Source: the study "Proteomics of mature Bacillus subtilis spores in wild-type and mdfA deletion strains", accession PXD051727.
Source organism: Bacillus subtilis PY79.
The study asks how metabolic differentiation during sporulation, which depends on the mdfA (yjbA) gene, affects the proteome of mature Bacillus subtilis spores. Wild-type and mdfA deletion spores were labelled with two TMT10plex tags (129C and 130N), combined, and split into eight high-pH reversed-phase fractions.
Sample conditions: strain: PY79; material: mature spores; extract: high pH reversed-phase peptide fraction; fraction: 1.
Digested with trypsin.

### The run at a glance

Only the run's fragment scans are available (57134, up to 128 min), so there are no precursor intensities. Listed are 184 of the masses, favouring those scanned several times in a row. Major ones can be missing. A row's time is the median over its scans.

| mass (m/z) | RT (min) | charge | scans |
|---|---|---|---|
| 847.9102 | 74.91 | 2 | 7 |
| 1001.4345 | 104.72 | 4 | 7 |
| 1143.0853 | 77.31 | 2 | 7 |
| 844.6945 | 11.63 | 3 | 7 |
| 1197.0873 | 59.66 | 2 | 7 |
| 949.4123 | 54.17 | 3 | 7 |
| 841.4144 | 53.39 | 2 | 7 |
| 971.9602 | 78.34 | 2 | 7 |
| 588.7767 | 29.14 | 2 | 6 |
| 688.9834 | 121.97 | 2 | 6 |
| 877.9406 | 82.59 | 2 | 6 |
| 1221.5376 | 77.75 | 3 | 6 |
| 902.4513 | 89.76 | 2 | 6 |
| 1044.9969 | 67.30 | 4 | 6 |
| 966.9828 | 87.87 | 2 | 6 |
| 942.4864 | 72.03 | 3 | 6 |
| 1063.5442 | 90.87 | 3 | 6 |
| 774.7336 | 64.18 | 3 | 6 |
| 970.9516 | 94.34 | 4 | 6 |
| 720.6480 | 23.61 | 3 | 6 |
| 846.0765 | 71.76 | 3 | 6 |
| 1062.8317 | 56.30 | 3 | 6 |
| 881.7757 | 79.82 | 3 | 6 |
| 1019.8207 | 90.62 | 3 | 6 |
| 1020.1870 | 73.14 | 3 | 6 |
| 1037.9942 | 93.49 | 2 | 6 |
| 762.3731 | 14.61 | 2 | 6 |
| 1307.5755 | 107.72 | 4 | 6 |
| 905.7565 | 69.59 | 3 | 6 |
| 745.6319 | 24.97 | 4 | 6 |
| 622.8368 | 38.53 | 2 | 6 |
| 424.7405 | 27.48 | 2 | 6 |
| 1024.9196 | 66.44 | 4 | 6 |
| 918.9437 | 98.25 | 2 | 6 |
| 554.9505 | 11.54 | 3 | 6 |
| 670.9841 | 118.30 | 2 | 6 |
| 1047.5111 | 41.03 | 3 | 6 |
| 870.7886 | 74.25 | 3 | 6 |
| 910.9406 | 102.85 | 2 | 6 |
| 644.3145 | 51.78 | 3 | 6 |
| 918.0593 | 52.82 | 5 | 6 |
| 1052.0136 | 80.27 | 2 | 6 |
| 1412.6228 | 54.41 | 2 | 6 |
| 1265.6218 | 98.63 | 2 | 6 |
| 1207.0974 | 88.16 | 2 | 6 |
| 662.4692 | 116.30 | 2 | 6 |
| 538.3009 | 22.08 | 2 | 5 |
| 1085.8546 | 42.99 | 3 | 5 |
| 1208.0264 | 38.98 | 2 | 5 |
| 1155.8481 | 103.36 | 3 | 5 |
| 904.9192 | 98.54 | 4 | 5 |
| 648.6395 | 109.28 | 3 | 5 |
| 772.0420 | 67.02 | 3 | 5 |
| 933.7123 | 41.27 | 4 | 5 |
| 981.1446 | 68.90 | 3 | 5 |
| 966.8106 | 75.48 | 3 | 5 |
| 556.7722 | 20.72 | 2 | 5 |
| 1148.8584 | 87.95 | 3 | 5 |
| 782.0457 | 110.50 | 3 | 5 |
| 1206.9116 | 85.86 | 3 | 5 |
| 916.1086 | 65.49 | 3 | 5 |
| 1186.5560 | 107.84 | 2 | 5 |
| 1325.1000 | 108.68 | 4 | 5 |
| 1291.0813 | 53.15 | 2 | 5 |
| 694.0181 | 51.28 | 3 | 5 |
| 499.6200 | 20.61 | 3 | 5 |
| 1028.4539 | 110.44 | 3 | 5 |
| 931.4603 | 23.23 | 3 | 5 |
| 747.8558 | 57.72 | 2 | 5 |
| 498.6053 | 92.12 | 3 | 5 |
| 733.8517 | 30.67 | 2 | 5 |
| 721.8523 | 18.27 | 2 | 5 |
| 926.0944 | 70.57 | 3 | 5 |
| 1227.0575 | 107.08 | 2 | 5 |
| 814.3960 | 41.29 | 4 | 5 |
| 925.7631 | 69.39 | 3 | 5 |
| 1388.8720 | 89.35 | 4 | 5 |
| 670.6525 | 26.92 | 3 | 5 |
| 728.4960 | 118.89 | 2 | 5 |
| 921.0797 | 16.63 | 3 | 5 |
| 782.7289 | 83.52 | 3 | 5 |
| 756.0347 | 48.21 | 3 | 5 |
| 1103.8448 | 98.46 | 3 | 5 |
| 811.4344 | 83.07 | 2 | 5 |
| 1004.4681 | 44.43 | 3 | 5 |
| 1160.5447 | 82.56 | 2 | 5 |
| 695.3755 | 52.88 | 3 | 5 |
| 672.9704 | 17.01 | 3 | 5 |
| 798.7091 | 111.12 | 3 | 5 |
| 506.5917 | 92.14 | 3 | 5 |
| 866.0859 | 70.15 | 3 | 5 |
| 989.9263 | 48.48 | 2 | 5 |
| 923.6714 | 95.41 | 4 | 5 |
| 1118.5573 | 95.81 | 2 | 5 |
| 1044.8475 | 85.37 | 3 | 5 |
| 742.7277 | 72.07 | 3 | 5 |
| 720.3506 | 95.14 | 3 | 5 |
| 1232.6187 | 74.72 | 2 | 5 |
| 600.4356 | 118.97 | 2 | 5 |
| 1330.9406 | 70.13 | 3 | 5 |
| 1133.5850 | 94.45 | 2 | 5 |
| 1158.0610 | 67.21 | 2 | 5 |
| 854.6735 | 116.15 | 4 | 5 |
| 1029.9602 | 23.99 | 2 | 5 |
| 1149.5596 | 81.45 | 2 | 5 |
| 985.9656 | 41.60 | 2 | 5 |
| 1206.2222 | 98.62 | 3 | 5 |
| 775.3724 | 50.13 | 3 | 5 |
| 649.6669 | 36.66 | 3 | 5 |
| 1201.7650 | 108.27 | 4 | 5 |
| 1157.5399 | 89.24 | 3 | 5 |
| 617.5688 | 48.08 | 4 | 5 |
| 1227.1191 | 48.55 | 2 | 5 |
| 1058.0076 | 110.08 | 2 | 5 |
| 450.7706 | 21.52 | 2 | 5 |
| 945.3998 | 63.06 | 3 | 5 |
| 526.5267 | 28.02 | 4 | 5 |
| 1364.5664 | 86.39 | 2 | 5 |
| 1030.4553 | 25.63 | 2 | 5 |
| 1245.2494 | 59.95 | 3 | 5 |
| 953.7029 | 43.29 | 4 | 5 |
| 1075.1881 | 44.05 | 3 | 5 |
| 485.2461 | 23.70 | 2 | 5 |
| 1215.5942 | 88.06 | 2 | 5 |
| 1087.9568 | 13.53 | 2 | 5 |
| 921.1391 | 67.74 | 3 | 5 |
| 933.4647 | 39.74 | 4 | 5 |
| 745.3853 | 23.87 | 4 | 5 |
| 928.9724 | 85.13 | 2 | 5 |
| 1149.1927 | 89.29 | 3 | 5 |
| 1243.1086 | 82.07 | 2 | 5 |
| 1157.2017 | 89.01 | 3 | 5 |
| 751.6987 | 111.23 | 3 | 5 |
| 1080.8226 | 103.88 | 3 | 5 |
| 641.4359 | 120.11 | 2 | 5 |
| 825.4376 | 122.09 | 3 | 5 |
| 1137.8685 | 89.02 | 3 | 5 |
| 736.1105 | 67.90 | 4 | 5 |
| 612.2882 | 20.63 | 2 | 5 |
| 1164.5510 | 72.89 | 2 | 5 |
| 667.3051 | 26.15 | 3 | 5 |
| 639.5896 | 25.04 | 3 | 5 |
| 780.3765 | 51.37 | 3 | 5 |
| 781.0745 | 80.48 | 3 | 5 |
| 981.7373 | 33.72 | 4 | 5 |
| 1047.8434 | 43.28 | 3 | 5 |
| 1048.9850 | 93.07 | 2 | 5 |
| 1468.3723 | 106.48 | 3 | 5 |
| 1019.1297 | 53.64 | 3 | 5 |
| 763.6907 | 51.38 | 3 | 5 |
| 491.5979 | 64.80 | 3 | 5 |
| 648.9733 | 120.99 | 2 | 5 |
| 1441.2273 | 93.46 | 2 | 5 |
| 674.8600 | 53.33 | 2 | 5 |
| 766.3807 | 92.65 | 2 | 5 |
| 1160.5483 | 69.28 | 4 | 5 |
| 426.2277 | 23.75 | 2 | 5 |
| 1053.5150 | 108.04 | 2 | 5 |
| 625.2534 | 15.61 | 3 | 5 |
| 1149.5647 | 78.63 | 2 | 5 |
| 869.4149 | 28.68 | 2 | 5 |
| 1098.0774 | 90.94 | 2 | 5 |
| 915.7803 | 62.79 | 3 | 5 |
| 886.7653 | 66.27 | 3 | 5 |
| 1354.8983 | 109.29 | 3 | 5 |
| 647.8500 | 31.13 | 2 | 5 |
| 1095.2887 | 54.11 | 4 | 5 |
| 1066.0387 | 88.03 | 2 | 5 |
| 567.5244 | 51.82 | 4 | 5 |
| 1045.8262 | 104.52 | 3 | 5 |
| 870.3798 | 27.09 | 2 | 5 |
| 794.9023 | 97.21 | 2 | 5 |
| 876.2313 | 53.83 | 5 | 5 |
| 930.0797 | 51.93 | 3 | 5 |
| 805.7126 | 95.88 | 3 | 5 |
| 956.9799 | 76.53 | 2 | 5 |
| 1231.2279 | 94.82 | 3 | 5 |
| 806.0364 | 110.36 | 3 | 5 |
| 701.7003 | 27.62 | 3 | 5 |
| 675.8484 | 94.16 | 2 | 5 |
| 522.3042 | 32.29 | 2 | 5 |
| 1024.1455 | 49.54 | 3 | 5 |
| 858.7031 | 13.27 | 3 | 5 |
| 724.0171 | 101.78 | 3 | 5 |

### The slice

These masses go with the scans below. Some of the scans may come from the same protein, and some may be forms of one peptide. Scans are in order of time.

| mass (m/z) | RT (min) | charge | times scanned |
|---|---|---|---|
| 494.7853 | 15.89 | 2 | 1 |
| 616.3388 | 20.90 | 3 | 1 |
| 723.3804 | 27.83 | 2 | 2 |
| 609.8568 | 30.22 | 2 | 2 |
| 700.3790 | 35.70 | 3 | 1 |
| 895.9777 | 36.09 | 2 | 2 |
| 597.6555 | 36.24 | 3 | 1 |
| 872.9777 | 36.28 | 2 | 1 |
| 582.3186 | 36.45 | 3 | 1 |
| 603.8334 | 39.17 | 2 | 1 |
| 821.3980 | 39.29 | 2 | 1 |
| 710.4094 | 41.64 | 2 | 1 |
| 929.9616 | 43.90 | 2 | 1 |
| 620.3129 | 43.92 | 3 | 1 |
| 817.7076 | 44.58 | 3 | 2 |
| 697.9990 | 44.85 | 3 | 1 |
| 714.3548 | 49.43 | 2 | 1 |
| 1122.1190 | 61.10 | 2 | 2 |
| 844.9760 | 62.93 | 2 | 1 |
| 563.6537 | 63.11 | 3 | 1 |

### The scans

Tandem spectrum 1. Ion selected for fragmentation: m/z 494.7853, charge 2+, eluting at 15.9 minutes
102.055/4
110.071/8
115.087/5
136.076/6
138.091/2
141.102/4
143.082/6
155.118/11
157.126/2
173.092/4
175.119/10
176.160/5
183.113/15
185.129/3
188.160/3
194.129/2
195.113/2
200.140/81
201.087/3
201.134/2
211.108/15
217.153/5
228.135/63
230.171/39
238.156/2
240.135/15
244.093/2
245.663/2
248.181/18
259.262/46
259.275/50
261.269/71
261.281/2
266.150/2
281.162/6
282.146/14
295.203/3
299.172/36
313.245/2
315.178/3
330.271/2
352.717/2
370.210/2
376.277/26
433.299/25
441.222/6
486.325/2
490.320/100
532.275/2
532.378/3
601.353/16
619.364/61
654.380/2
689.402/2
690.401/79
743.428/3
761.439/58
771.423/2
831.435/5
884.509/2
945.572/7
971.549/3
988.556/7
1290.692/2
Call: NLAAEGGK(+229.16), 0.99
Protein: Small ribosomal subunit protein uS2 (rpsB, P21464)
Ions assigned: y1 = 376.277; y2 = 433.299; y3 = 490.320; y4 = 619.364; y5 = 690.401; y6 = 761.439; b2 = 228.135; b3 = 299.172; b4 = 370.210; y4-H2O = 601.353; y6-H2O = 743.428; b2-NH3 = 211.108; b3-H2O = 281.162; b3-NH3 = 282.146; a2 = 200.140; int AA-CO = 115.087; int AA = 143.082; int AE-CO = 173.092; int LA = 185.129; int AE = 201.087; int EGG = 244.093; Imm-E = 102.055; tag ion = 230.171

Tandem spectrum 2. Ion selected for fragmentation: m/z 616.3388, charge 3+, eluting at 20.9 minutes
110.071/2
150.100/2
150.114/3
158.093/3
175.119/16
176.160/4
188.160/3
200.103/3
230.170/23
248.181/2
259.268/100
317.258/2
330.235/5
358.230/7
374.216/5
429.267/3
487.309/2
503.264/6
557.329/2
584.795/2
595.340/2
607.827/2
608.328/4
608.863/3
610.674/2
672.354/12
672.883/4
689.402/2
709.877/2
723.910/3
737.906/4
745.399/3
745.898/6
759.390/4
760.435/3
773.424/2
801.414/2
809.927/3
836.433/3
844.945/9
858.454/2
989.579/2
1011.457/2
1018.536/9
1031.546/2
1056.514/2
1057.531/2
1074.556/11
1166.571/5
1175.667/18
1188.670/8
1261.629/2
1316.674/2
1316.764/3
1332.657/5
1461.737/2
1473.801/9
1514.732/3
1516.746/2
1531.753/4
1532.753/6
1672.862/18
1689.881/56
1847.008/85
Call: (+229.16)-QAQDSVK(+229.16)EEAQR, 0.99
Protein: Small ribosomal subunit protein uS2 (rpsB, P21464)
Ions assigned: y1 = 175.119; y3 = 374.216; y4 = 503.264; y8 = 1175.667; y10 2+ = 709.877; y11 2+ = 745.399; b1 = 358.230; b2 = 429.267; b3 = 557.329; b4 = 672.354; b5 = 759.390; b6 = 858.454; b8 2+ = 672.883; b9 = 1473.801; y1-NH3 = 158.093; a1 = 330.235; precursor = 1847.008; tag ion = 230.170

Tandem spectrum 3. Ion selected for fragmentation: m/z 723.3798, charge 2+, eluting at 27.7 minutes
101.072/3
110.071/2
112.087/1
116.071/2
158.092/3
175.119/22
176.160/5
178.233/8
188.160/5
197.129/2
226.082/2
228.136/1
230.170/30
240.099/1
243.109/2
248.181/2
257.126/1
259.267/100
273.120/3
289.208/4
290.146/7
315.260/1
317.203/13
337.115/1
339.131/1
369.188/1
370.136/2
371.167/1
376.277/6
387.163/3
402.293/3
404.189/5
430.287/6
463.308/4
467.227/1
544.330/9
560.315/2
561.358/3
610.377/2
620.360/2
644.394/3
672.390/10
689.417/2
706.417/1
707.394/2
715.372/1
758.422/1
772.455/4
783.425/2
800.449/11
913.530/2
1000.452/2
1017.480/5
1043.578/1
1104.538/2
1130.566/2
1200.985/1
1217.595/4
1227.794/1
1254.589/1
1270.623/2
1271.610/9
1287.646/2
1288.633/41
Call: (+229.16)-SINQQIENDR, 0.99
Protein: Global transcriptional regulator CodY (codY, P39779)
Ions assigned: y1 = 175.119; y2 = 290.146; y3 = 404.189; b1 = 317.203; b2 = 430.287; b3 = 544.330; b4 = 672.390; b5 = 800.449; b6 = 913.530; y1-NH3 = 158.092; y2-NH3 = 273.120; y3-NH3 = 387.163; b5-NH3 = 783.425; a1 = 289.208; a2 = 402.293; a4 = 644.394; a5 = 772.455; int NQQ = 371.167; Imm-Q = 101.072; Imm-R-NH3 = 112.087; tag ion = 230.170

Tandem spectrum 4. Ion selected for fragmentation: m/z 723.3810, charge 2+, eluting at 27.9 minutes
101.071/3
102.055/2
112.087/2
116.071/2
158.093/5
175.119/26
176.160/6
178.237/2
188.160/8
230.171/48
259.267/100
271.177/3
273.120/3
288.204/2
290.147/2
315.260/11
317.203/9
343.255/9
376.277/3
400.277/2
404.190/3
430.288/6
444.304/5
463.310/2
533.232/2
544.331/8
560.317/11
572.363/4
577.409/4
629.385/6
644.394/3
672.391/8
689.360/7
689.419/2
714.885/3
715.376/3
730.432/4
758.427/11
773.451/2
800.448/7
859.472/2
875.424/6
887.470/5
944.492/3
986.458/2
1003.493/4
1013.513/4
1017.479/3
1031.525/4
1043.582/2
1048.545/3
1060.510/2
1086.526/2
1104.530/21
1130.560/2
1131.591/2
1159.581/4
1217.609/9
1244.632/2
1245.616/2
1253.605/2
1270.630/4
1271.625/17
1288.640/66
Same precursor as scan 3 and at about the same time. The peaks in common include that scan's b1, b2, b3, b4, b5, y1, y2 and y3.
Call: (+229.16)-SINQQIENDR, 0.99
Protein: Global transcriptional regulator CodY (codY, P39779)
Ions assigned: y1 = 175.119; y2 = 290.147; y3 = 404.190; y4 = 533.232; b1 = 317.203; b2 = 430.288; b3 = 544.331; b4 = 672.391; b5 = 800.448; y1-NH3 = 158.093; y2-NH3 = 273.120; a4 = 644.394; Imm-Q = 101.071; Imm-E = 102.055; Imm-R-NH3 = 112.087; tag ion = 230.171

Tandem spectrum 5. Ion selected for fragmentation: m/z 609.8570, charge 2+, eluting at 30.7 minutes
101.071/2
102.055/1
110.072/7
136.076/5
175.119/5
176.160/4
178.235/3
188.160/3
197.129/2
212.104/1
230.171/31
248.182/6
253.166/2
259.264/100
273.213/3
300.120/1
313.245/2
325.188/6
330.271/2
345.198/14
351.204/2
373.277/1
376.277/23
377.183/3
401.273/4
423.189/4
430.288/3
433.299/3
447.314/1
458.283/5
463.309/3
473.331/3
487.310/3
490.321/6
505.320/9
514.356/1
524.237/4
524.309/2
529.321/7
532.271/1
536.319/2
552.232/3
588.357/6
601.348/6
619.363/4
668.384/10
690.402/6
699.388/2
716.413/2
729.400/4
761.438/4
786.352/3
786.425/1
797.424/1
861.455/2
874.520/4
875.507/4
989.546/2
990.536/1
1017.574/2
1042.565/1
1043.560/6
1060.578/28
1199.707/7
Against scan 1, this peptide measures about 230.14 Da heavier. The peaks in common include scan 1's y1, y2, y3, y4, y5 and y6. Moved by the same mass: that scan's b2 to 458.283, b3 to 529.321.
Call: (+229.16)-N(+0.98)LAAEGGK(+229.16), 0.99
Protein: Small ribosomal subunit protein uS2 (rpsB, P21464)
Ions assigned: y1 = 376.277; y2 = 433.299; y3 = 490.321; y4 = 619.363; y5 = 690.402; y6 = 761.438; y7 = 874.520; b1 = 345.198; b2 = 458.283; b3 = 529.321; b5 = 729.400; b6 = 786.425; a2 = 430.288; precursor-NH3 2+ = 601.348; Imm-E = 102.055; tag ion = 230.171

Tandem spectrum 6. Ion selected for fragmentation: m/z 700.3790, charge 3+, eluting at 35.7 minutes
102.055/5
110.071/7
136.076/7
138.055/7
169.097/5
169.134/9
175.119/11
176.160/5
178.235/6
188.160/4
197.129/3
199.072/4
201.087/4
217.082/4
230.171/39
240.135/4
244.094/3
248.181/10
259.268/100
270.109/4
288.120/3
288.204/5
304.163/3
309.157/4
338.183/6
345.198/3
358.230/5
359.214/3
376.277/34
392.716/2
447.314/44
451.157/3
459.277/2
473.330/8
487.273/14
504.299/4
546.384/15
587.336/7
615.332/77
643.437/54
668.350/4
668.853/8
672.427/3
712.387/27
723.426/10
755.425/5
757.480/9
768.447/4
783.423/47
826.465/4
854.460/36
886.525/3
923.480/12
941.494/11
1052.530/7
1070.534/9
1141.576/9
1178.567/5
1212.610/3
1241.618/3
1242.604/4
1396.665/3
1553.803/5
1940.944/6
Call: (+229.16)-QEQPAASEAAENPVAK(+229.16) at M+1, 0.99
Protein: Lipoamide acyltransferase component of branched-chain alpha-keto acid dehydrogenase complex (bfmBB, P37942)
Ions assigned: y1 = 376.277; y2 = 447.314; y3 = 546.384; y4 = 643.437; y5 = 757.480; y6 = 886.525; b1 = 358.230; b2 = 487.273; b3 = 615.332; b4 = 712.387; b5 = 783.423; b6 = 854.460; b7 = 941.494; b8 = 1070.534; b9 = 1141.576; b10 = 1212.610; b7-H2O = 923.480; b8-H2O = 1052.530; a2 = 459.277; a3 = 587.336; a5 = 755.425; a6 = 826.465; int PA = 169.097; int PV-CO = 169.134; int PV = 197.129; int SE-H2O = 199.072; int EA = 201.087; int SE = 217.082; int PAA = 240.135; int EN = 244.094; int ASE-H2O = 270.109; int ASE = 288.120; Imm-E = 102.055; tag ion = 230.171

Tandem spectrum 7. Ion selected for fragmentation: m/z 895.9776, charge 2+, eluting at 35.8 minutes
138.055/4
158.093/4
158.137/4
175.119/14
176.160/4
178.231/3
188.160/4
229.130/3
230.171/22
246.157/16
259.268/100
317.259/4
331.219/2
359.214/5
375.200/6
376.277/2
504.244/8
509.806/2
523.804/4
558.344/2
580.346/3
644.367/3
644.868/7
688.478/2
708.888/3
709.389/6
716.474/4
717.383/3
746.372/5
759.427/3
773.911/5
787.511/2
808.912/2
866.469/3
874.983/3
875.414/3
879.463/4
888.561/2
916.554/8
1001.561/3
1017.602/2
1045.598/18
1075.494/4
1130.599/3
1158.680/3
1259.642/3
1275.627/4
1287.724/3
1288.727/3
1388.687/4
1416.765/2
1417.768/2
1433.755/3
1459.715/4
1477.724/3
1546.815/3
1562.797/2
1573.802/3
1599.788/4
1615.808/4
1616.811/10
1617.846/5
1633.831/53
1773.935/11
Call: (+229.16)-EK(+229.16)AEEIEEEAR, 0.99
Protein: Global transcriptional regulator CodY (codY, P39779)
Ions assigned: y1 = 175.119; y2 = 246.157; y3 = 375.200; y4 = 504.244; y6 = 746.372; y7 = 875.414; y9 = 1075.494; b1 = 359.214; b2 = 716.474; b3 = 787.511; b4 = 916.554; b5 = 1045.598; b6 = 1158.680; b7 = 1287.724; b7 2+ = 644.367; b8 = 1416.765; b8 2+ = 708.888; y1-NH3 = 158.093; y2-NH3 = 229.130; a1 = 331.219; a2 = 688.478; a4 = 888.561; a5 = 1017.602; int K(+229.16)AE = 558.344; tag ion = 230.171; b7 isotope = 1288.727; b8 isotope = 1417.768

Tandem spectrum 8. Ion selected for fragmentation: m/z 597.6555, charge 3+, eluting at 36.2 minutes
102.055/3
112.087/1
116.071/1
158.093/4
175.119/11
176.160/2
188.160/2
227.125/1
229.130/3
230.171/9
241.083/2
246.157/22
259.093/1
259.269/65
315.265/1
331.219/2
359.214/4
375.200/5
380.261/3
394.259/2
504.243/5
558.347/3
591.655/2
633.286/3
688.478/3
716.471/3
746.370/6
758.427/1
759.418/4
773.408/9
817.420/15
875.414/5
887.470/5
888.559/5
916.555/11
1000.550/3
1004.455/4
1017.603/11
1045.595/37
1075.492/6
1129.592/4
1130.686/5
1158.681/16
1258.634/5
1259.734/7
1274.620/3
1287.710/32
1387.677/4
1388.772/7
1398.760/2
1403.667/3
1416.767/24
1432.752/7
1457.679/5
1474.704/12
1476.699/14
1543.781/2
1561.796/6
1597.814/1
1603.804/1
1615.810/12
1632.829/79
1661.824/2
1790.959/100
The same neutral mass as scan 7, in a different charge state and at about the same time. Recurring here: that scan's b8, y1, y2, y3, y4, y6, y7 and y9.
Call: (+229.16)-EK(+229.16)AEEIEEEAR, 0.99
Protein: Global transcriptional regulator CodY (codY, P39779)
Ions assigned: y1 = 175.119; y2 = 246.157; y3 = 375.200; y4 = 504.243; y5 = 633.286; y6 = 746.370; y7 = 875.414; y8 = 1004.455; y9 = 1075.492; y10 = 1432.752; b1 = 359.214; b2 = 716.471; b3 2+ = 394.259; b4 = 916.555; b5 = 1045.595; b6 = 1158.681; b8 = 1416.767; b9 2+ = 773.408; y1-NH3 = 158.093; y2-NH3 = 229.130; b8-H2O = 1398.760; a1 = 331.219; a2 = 688.478; a4 = 888.559; a5 = 1017.603; a6 = 1130.686; a8 = 1388.772; precursor-H2O 3+ = 591.655; precursor = 1790.959; int K(+229.16)AE = 558.347; Imm-E = 102.055; Imm-R-NH3 = 112.087; tag ion = 230.171

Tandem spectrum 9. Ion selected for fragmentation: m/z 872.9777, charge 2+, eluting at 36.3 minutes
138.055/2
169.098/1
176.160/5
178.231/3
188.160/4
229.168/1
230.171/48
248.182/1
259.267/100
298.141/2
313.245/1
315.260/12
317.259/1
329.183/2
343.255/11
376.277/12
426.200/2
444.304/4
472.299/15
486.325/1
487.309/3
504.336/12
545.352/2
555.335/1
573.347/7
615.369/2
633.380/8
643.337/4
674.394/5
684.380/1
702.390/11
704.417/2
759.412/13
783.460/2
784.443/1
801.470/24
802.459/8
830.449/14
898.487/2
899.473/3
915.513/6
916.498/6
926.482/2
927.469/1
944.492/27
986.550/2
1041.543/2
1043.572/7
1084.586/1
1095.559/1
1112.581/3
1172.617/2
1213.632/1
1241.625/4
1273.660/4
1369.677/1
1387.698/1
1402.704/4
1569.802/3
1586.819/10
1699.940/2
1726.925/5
Call: (+229.16)-IETEGANPAEQK(+229.16), 0.99
Protein: Lipoamide acyltransferase component of branched-chain alpha-keto acid dehydrogenase complex (bfmBB, P37942)
Ions assigned: y1 = 376.277; y2 = 504.336; y3 = 633.380; y4 = 704.417; y5 = 801.470; y6 = 915.513; y7 = 986.550; y8 = 1043.572; y9 = 1172.617; y10 = 1273.660; y11 = 1402.704; b1 = 343.255; b2 = 472.299; b3 = 573.347; b4 = 702.390; b5 = 759.412; b6 = 830.449; b7 = 944.492; b8 = 1041.543; b9 = 1112.581; b10 = 1241.625; b11 = 1369.677; y2-H2O = 486.325; y2-NH3 = 487.309; y3-H2O = 615.369; y5-H2O = 783.460; y5-NH3 = 784.443; y6-NH3 = 898.487; b3-H2O = 555.335; b4-H2O = 684.380; b7-H2O = 926.482; b7-NH3 = 927.469; b9-NH3 = 1095.559; a1 = 315.260; a2 = 444.304; a3 = 545.352; a4 = 674.394; a6 = 802.459; a7 = 916.498; a9 = 1084.586; a10 = 1213.632; int PA = 169.098; int PAE = 298.141; int PAEQ = 426.200; tag ion = 230.171

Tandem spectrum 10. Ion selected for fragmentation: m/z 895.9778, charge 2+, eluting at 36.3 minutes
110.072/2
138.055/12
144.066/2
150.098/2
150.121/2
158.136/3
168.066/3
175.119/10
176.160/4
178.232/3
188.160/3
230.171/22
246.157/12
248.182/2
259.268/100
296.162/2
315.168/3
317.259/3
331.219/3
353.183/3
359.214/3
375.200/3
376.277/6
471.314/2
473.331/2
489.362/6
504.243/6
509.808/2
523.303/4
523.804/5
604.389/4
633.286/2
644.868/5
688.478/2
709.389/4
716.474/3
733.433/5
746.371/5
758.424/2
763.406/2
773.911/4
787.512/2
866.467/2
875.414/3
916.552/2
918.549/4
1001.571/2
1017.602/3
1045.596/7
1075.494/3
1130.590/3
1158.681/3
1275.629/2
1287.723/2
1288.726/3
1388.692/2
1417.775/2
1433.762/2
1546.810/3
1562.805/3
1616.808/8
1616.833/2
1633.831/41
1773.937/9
The same precursor as scan 7. Shared peaks include that scan's b7, y1, y2, y3, y4, y6, y7 and y9.
Call: (+229.16)-EK(+229.16)AEEIEEEAR, 0.99
Protein: Global transcriptional regulator CodY (codY, P39779)
Ions assigned: y1 = 175.119; y2 = 246.157; y3 = 375.200; y4 = 504.243; y5 = 633.286; y6 = 746.371; y7 = 875.414; y9 = 1075.494; b1 = 359.214; b2 = 716.474; b3 = 787.512; b4 = 916.552; b5 = 1045.596; b5 2+ = 523.303; b6 = 1158.681; b7 = 1287.723; b10 = 1616.833; a1 = 331.219; a2 = 688.478; a5 = 1017.602; tag ion = 230.171; b7 isotope = 1288.726

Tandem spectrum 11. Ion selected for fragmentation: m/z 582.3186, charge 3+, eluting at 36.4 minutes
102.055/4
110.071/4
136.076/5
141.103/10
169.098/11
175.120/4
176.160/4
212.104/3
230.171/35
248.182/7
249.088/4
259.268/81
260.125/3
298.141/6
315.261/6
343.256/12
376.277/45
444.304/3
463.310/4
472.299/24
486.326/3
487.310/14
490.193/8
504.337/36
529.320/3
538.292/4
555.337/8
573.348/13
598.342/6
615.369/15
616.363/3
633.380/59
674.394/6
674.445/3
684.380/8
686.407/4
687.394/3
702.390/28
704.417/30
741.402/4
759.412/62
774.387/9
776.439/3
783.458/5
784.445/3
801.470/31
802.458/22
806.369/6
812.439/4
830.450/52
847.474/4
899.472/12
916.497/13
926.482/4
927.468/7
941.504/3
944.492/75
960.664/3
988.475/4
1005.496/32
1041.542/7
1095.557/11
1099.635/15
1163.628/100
Same neutral mass as scan 9, at another charge and at about the same time. Recurring here: that scan's b6, b7, b8, y1, y2, y3, y4 and y5.
Call: (+229.16)-IETEGANPAEQK(+229.16), 0.99
Protein: Lipoamide acyltransferase component of branched-chain alpha-keto acid dehydrogenase complex (bfmBB, P37942)
Ions assigned: y1 = 376.277; y2 = 504.337; y3 = 633.380; y4 = 704.417; y5 = 801.470; b1 = 343.256; b2 = 472.299; b3 = 573.348; b4 = 702.390; b5 = 759.412; b6 = 830.450; b7 = 944.492; b8 = 1041.542; y2-H2O = 486.326; y2-NH3 = 487.310; y3-H2O = 615.369; y4-H2O = 686.407; y4-NH3 = 687.394; y5-H2O = 783.458; y5-NH3 = 784.445; b3-H2O = 555.337; b4-H2O = 684.380; b5-H2O = 741.402; b6-H2O = 812.439; b7-H2O = 926.482; b7-NH3 = 927.468; b9-NH3 = 1095.557; a1 = 315.261; a2 = 444.304; a4 = 674.394; a6 = 802.458; a7 = 916.497; int PA-CO = 141.103; int PA = 169.098; int NP = 212.104; int PAE = 298.141; Imm-E = 102.055; tag ion = 230.171

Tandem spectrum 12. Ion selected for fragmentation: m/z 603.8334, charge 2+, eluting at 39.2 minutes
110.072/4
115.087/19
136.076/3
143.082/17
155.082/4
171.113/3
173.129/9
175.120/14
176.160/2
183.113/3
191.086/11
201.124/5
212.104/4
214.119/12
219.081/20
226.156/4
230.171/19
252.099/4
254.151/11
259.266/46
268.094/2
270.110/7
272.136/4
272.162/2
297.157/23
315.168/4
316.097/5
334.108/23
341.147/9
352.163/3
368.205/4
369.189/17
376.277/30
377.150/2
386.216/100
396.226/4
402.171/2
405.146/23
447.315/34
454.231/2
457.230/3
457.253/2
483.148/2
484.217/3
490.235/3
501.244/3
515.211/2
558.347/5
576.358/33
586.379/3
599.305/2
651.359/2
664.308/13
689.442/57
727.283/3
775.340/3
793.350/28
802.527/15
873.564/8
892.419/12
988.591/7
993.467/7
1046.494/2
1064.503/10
Call: M(+15.99)ADAILEAK(+229.16), 0.99
Protein: Small ribosomal subunit protein uS2 (rpsB, P21464)
Ions assigned: y1 = 376.277; y2 = 447.315; y3 = 576.358; y4 = 689.442; y5 = 802.527; y6 = 873.564; y7 = 988.591; b2 = 219.081; b3 = 334.108; b4 = 405.146; y3-H2O = 558.347; b2-CH4SO = 155.082; b3-CH4SO = 270.110; b3-H2O = 316.097; b4-CH4SO = 341.147; b5-CH4SO = 454.231; a2 = 191.086; a4 = 377.150; tag ion = 230.171

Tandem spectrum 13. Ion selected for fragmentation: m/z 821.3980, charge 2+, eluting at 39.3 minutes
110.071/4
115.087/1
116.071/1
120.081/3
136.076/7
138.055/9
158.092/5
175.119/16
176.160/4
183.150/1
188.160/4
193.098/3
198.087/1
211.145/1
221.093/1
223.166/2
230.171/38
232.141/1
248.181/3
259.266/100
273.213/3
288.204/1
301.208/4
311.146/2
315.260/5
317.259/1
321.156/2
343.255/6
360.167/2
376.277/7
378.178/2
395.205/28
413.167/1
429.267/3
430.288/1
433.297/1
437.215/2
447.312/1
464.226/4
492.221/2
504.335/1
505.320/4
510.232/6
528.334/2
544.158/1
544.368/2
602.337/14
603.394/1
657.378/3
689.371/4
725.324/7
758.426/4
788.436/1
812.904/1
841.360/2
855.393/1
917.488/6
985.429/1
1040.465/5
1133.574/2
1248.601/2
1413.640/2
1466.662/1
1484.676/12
Call: (+229.16)-LSGN(+0.98)SIDTNN(+0.98)GYR, 0.98
Protein: Poly(glycerol-phosphate) alpha-glucosyltransferase (tagE, P13484)
Ions assigned: y1 = 175.119; y3 = 395.205; y4 = 510.232; y6 = 725.324; y9 = 1040.465; b1 = 343.255; b2 = 430.288; b4 = 602.337; b5 = 689.371; b7 = 917.488; y1-NH3 = 158.092; y2-NH3 = 321.156; y3-NH3 = 378.178; y4-H2O = 492.221; a1 = 315.260; Imm-Y = 136.076; tag ion = 230.171

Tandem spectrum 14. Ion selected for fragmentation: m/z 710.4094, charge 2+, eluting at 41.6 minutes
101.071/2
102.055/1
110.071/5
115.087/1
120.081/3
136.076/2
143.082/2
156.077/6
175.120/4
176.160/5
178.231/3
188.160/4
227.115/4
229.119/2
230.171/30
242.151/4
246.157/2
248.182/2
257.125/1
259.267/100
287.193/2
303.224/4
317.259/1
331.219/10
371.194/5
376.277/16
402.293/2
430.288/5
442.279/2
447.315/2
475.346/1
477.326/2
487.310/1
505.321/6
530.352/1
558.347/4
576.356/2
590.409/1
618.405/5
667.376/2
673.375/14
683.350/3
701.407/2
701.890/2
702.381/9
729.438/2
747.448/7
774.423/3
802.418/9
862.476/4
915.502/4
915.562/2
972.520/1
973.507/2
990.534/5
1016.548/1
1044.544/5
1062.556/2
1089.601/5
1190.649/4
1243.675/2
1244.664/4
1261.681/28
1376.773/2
Call: (+229.16)-TVQDELEK(+229.16), 0.99
Protein: tRNA pseudouridine synthase A (truA, P70973)
Ions assigned: y1 = 376.277; y2 = 505.321; y3 = 618.405; y4 = 747.448; y5 = 862.476; y6 = 990.534; y7 = 1089.601; b1 = 331.219; b2 = 430.288; b3 = 558.347; b4 = 673.375; b5 = 802.418; b6 = 915.502; b7 = 1044.544; y2-H2O = 487.310; y4-H2O = 729.438; y6-H2O = 972.520; y6-NH3 = 973.507; a1 = 303.224; a2 = 402.293; a3 = 530.352; a5 = 774.423; a7 = 1016.548; precursor-H2O 2+ = 701.407; Imm-Q = 101.071; Imm-E = 102.055; tag ion = 230.171

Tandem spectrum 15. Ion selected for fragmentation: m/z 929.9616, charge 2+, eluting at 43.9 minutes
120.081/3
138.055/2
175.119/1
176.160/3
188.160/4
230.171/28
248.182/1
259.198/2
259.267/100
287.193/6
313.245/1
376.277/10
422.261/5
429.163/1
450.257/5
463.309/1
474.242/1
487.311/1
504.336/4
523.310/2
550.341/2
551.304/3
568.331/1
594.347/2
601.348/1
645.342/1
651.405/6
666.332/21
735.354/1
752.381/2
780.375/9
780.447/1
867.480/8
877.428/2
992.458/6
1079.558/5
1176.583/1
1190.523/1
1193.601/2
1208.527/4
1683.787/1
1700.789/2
Call: (+229.16)-GYTDNPDSEFQK(+229.16), 0.99
Protein: Poly(glycerol-phosphate) alpha-glucosyltransferase (tagE, P13484)
Ions assigned: y1 = 376.277; y2 = 504.336; y3 = 651.405; y4 = 780.447; y5 = 867.480; y7 = 1079.558; y8 = 1193.601; b1 = 287.193; b2 = 450.257; b3 = 551.304; b4 = 666.332; b5 = 780.375; b6 = 877.428; b7 = 992.458; b9 = 1208.527; y2-NH3 = 487.311; y8-NH3 = 1176.583; b9-H2O = 1190.523; a1 = 259.198; a2 = 422.261; a3 = 523.310; a5 = 752.381; int PDSE = 429.163; Imm-F = 120.081; tag ion = 230.171

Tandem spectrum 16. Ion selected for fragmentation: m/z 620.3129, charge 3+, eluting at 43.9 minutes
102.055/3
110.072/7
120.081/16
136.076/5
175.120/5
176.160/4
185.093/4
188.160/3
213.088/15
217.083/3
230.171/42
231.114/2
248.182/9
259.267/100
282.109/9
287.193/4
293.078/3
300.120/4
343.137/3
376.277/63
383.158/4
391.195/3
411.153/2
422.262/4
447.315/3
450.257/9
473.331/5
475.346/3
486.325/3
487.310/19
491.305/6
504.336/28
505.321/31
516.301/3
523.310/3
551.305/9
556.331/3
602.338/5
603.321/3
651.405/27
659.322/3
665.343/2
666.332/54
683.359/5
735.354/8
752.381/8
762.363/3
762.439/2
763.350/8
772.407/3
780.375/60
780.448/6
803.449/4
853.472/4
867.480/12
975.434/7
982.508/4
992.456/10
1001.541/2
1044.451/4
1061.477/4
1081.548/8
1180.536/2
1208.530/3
The same neutral mass as scan 15, at another charge and at about the same time. Recurring here: that scan's b5, b7, b9, y1, y2, y3, y4 and y5.
Call: (+229.16)-GYTDNPDSEFQK(+229.16), 0.99
Protein: Poly(glycerol-phosphate) alpha-glucosyltransferase (tagE, P13484)
Ions assigned: y1 = 376.277; y2 = 504.336; y3 = 651.405; y4 = 780.448; y5 = 867.480; y6 = 982.508; b1 = 287.193; b2 = 450.257; b3 = 551.305; b4 = 666.332; b5 = 780.375; b7 = 992.456; b9 = 1208.530; y2-H2O = 486.325; y2-NH3 = 487.310; y4-H2O = 762.439; b5-H2O = 762.363; b5-NH3 = 763.350; b7-NH3 = 975.434; b8-H2O = 1061.477; a2 = 422.262; a3 = 523.310; a5 = 752.381; a9 = 1180.536; int PD-CO = 185.093; int PD = 213.088; int TD = 217.083; int PDS-H2O = 282.109; int PDS = 300.120; Imm-E = 102.055; Imm-F = 120.081; Imm-Y = 136.076; tag ion = 230.171

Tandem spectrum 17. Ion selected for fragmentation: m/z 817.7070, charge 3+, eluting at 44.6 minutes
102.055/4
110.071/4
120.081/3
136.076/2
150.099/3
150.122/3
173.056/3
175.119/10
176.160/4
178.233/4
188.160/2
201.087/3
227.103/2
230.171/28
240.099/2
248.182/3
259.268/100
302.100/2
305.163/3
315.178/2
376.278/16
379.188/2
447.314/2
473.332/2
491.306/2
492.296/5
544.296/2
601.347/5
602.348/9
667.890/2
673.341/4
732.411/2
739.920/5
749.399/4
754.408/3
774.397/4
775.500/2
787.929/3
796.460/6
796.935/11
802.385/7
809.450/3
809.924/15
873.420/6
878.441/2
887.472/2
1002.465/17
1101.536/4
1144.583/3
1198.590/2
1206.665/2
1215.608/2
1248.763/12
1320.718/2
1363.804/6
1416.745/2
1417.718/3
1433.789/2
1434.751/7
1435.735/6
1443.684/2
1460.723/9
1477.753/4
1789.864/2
Call: (+229.16)-QGEEEAEVAEETAPETETTTA, 0.90
Protein: Small ribosomal subunit protein uS2 (rpsB, P21464)
Ions assigned: b3 = 544.296; b4 = 673.341; b5 = 802.385; b6 = 873.420; b7 = 1002.465; b8 = 1101.536; Imm-E = 102.055; tag ion = 230.171

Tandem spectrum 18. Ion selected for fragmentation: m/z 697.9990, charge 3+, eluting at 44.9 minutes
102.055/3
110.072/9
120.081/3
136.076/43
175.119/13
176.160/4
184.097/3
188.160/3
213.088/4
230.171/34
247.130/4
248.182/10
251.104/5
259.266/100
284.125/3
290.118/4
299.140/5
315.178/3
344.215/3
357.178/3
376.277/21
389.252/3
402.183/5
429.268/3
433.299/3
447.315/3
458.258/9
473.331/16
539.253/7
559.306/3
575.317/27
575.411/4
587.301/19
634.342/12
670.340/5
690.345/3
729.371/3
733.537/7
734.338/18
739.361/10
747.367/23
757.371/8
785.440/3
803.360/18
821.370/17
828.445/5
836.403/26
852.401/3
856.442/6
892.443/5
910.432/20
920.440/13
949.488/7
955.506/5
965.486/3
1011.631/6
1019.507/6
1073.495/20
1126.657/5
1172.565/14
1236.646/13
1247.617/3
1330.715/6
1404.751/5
Call: (+229.16)-NNEM(+15.99)SVVYYGDGETIR, 0.99
Protein: Poly(glycerol-phosphate) alpha-glucosyltransferase (tagE, P13484)
Ions assigned: y1 = 175.119; y3 = 389.252; y5 = 575.317; y6 = 690.345; y7 = 747.367; y8 = 910.432; y9 = 1073.495; y10 = 1172.565; b1 = 344.215; b2 = 458.258; b3 = 587.301; b4 = 734.338; b5 = 821.370; b6 = 920.440; b7 = 1019.507; b4-CH4SO = 670.340; b5-CH4SO = 757.371; b5-H2O = 803.360; b6-CH4SO = 856.442; b7-CH4SO = 955.506; a3 = 559.306; a6 = 892.443; Imm-E = 102.055; Imm-Y = 136.076; tag ion = 230.171

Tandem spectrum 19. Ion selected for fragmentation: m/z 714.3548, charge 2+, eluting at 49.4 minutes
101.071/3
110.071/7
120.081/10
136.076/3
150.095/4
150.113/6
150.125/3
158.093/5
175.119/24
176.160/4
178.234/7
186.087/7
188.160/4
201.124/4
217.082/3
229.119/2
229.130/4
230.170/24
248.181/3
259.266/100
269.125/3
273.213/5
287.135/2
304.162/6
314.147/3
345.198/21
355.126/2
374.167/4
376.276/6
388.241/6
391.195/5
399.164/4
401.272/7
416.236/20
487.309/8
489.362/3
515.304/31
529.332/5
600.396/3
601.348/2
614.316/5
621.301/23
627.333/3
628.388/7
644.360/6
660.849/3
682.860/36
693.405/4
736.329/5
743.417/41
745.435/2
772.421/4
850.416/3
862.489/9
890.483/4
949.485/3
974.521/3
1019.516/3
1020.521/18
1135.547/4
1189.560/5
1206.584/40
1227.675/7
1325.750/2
Call: (+229.16)-DAVIDFM(+15.99)SER, 0.99
Protein: Aerobic glycerol-3-phosphate dehydrogenase (glpD, P18158)
Ions assigned: y1 = 175.119; y2 = 304.162; y3 = 391.195; b1 = 345.198; b2 = 416.236; b3 = 515.304; b4 = 628.388; b5 = 743.417; b6 = 890.483; y1-NH3 = 158.093; y2-NH3 = 287.135; y3-NH3 = 374.167; y5-CH4SO = 621.301; y6-CH4SO = 736.329; b7-H2O = 1019.516; a2 = 388.241; a3 = 487.309; a4 = 600.396; a6 = 862.489; Imm-F = 120.081; tag ion = 230.170

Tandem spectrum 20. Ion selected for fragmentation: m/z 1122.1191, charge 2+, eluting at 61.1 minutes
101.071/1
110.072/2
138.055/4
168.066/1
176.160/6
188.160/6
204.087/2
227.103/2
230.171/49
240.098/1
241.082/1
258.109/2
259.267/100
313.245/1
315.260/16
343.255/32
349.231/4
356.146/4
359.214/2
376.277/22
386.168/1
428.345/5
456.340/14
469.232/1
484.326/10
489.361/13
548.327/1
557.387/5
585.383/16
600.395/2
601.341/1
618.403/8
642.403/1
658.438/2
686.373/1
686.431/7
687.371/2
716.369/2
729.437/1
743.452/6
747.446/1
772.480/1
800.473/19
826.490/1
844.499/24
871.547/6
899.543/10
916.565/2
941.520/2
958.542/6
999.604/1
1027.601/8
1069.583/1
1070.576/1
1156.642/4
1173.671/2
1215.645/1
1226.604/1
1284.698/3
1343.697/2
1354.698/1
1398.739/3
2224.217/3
Call: (+229.16)-LIETGGVQEQNPEELK(+229.16) at M+1, 0.99
Protein: Lipoamide acyltransferase component of branched-chain alpha-keto acid dehydrogenase complex (bfmBB, P37942)
Ions assigned: y1 = 376.277; y2 = 489.361; y3 = 618.403; y4 = 747.446; y5 = 844.499; y6 = 958.542; y8 = 1215.645; y9 = 1343.697; b1 = 343.255; b2 = 456.340; b3 = 585.383; b4 = 686.431; b5 = 743.452; b6 = 800.473; b7 = 899.543; b8 = 1027.601; b9 = 1156.642; b10 = 1284.698; b11 = 1398.739; y3-H2O = 600.395; y4-H2O = 729.437; y5-H2O = 826.490; y6-NH3 = 941.520; y7-NH3 = 1069.583; a1 = 315.260; a2 = 428.345; a3 = 557.387; a4 = 658.438; a6 = 772.480; a7 = 871.547; a8 = 999.604; int PE = 227.103; int QE-H2O = 240.098; int QE = 258.109; int PEE = 356.146; int QEQ = 386.168; int PEEL = 469.232; Imm-Q = 101.071; tag ion = 230.171

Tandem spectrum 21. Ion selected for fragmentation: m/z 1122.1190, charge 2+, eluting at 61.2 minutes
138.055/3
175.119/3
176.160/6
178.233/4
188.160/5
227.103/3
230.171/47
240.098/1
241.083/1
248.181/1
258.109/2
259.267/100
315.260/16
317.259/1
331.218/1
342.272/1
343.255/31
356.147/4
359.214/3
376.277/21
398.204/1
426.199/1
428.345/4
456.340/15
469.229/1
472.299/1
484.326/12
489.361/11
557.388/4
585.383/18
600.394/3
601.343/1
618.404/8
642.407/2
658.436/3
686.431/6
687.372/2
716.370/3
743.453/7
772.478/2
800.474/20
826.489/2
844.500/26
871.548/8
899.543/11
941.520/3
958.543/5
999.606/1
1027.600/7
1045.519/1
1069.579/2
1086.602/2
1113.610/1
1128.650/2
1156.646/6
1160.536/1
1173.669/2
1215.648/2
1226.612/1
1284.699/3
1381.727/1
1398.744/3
Call: (+229.16)-LIETGGVQEQNPEELK(+229.16) at M+1, 0.99
Protein: Lipoamide acyltransferase component of branched-chain alpha-keto acid dehydrogenase complex (bfmBB, P37942)
Ions assigned: y1 = 376.277; y2 = 489.361; y3 = 618.404; y5 = 844.500; y6 = 958.543; y7 = 1086.602; y8 = 1215.648; b1 = 343.255; b2 = 456.340; b3 = 585.383; b4 = 686.431; b5 = 743.453; b6 = 800.474; b7 = 899.543; b8 = 1027.600; b9 = 1156.646; b10 = 1284.699; b11 = 1398.744; y3-H2O = 600.394; y5-H2O = 826.489; y6-NH3 = 941.520; y7-NH3 = 1069.579; b11-NH3 = 1381.727; a1 = 315.260; a2 = 428.345; a3 = 557.388; a4 = 658.436; a6 = 772.478; a7 = 871.548; a8 = 999.606; a9 = 1128.650; int PE = 227.103; int QE-H2O = 240.098; int QE = 258.109; int PEE = 356.147; int PEEL = 469.229; tag ion = 230.171

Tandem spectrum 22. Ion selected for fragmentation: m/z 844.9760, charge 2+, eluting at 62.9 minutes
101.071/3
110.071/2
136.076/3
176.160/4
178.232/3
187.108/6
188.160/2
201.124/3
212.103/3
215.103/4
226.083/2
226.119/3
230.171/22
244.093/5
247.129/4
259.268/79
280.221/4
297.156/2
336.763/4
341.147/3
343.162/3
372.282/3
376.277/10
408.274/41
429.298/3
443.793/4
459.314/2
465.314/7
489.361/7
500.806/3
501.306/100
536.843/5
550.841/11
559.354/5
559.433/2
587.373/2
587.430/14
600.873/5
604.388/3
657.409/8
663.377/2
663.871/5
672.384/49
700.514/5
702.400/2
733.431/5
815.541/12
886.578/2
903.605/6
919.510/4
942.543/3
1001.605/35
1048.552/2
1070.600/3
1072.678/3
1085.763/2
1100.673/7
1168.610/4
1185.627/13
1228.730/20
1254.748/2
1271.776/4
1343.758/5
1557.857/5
Call: (+229.16)-K(+229.16)IDADVQDVDL, 0.99
Protein: Probable ABC transporter extracellular-binding protein YckB (yckB, P42400)
Ions assigned: y2 = 247.129; b1 = 587.430; b2 = 700.514; b3 = 815.541; b4 = 886.578; b5 = 1001.605; b5 2+ = 501.306; b6 = 1100.673; b6 2+ = 550.841; b7 = 1228.730; b8 = 1343.758; b8 2+ = 672.384; b10 = 1557.857; b8-H2O 2+ = 663.377; b8-NH3 2+ = 663.871; a1 = 559.433; a6 = 1072.678; int DV-CO = 187.108; int DV = 215.103; int QD = 244.093; int DVQ = 343.162; Imm-Q = 101.071; tag ion = 230.171

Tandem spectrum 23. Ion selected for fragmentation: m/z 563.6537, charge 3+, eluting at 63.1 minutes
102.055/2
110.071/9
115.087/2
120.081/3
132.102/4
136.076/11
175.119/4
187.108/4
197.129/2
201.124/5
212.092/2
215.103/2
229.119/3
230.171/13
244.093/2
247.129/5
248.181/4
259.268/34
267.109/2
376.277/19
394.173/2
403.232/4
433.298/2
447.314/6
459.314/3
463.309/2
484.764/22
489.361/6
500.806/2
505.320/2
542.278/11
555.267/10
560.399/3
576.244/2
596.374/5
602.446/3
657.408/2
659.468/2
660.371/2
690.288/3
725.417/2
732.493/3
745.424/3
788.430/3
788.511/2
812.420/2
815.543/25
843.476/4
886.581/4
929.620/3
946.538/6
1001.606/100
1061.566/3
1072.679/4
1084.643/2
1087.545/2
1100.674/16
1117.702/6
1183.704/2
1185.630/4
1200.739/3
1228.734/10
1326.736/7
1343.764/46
Same neutral mass as scan 22, in a different charge state and at about the same time. Recurring here: that scan's b3, b4, b5, b6, b7, b8 and y2.
Call: (+229.16)-K(+229.16)IDADVQDVDL, 0.99
Protein: Probable ABC transporter extracellular-binding protein YckB (yckB, P42400)
Ions assigned: y1 = 132.102; y2 = 247.129; b3 = 815.543; b4 = 886.581; b5 = 1001.606; b6 = 1100.674; b7 = 1228.734; b8 = 1343.764; y2-H2O = 229.119; b8-NH3 = 1326.736; a6 = 1072.679; a7 = 1200.739; int DV-CO = 187.108; int DV = 215.103; int QD = 244.093; tag ion = 230.171

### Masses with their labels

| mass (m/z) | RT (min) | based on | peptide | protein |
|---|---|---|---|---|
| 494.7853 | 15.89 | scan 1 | NLAAEGGK(+229.16) | rpsB |
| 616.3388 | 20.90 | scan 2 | (+229.16)-QAQDSVK(+229.16)EEAQR | rpsB |
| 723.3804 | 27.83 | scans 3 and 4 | (+229.16)-SINQQIENDR | codY |
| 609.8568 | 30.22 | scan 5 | (+229.16)-N(+0.98)LAAEGGK(+229.16) | rpsB |
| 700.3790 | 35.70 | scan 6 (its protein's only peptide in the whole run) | (+229.16)-QEQPAASEAAENPVAK(+229.16) at M+1 | bfmBB (rests on one peptide) |
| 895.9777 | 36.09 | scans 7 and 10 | (+229.16)-EK(+229.16)AEEIEEEAR | codY |
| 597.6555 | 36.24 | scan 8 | (+229.16)-EK(+229.16)AEEIEEEAR | codY |
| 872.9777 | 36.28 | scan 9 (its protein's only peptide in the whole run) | (+229.16)-IETEGANPAEQK(+229.16) | bfmBB (rests on one peptide) |
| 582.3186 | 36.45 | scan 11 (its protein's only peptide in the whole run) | (+229.16)-IETEGANPAEQK(+229.16) | bfmBB (rests on one peptide) |
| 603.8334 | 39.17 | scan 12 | M(+15.99)ADAILEAK(+229.16) | rpsB |
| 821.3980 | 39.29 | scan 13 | (+229.16)-LSGN(+0.98)SIDTNN(+0.98)GYR | tagE |
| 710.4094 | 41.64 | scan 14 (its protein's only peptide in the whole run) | (+229.16)-TVQDELEK(+229.16) | truA (rests on one peptide) |
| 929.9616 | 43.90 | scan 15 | (+229.16)-GYTDNPDSEFQK(+229.16) | tagE |
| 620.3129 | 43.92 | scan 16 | (+229.16)-GYTDNPDSEFQK(+229.16) | tagE |
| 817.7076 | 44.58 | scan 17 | (+229.16)-QGEEEAEVAEETAPETETTTA | rpsB |
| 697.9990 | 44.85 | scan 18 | (+229.16)-NNEM(+15.99)SVVYYGDGETIR | tagE |
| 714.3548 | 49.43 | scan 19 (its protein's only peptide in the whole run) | (+229.16)-DAVIDFM(+15.99)SER | glpD (rests on one peptide) |
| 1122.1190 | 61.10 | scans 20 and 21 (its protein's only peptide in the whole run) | (+229.16)-LIETGGVQEQNPEELK(+229.16) at M+1 | bfmBB (rests on one peptide) |
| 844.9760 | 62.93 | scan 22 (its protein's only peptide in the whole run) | (+229.16)-K(+229.16)IDADVQDVDL | yckB (rests on one peptide) |
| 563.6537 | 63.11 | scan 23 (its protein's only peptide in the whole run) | (+229.16)-K(+229.16)IDADVQDVDL | yckB (rests on one peptide) |

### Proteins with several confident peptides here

- Scans 1, 2, 5, 12 and 17: 4 peptides of Small ribosomal subunit protein uS2 (rpsB, P21464). These scans cover residues 59-66, 75-86 and 217-246 of its 246 residues.
- Scans 3, 4, 7, 8 and 10: 2 peptides of Global transcriptional regulator CodY (codY, P39779). These scans cover residues 52-61 and 157-167 of its 259 residues.
- Scans 6, 9, 11, 20 and 21: 3 peptides of Lipoamide acyltransferase component of branched-chain alpha-keto acid dehydrogenase complex (bfmBB, P37942). These scans cover residues 77-104 and 152-167 of its 424 residues.
- Scans 13, 15, 16 and 18: 3 peptides of Poly(glycerol-phosphate) alpha-glucosyltransferase (tagE, P13484). These scans cover residues 131-146, 410-421 and 640-652 of its 673 residues.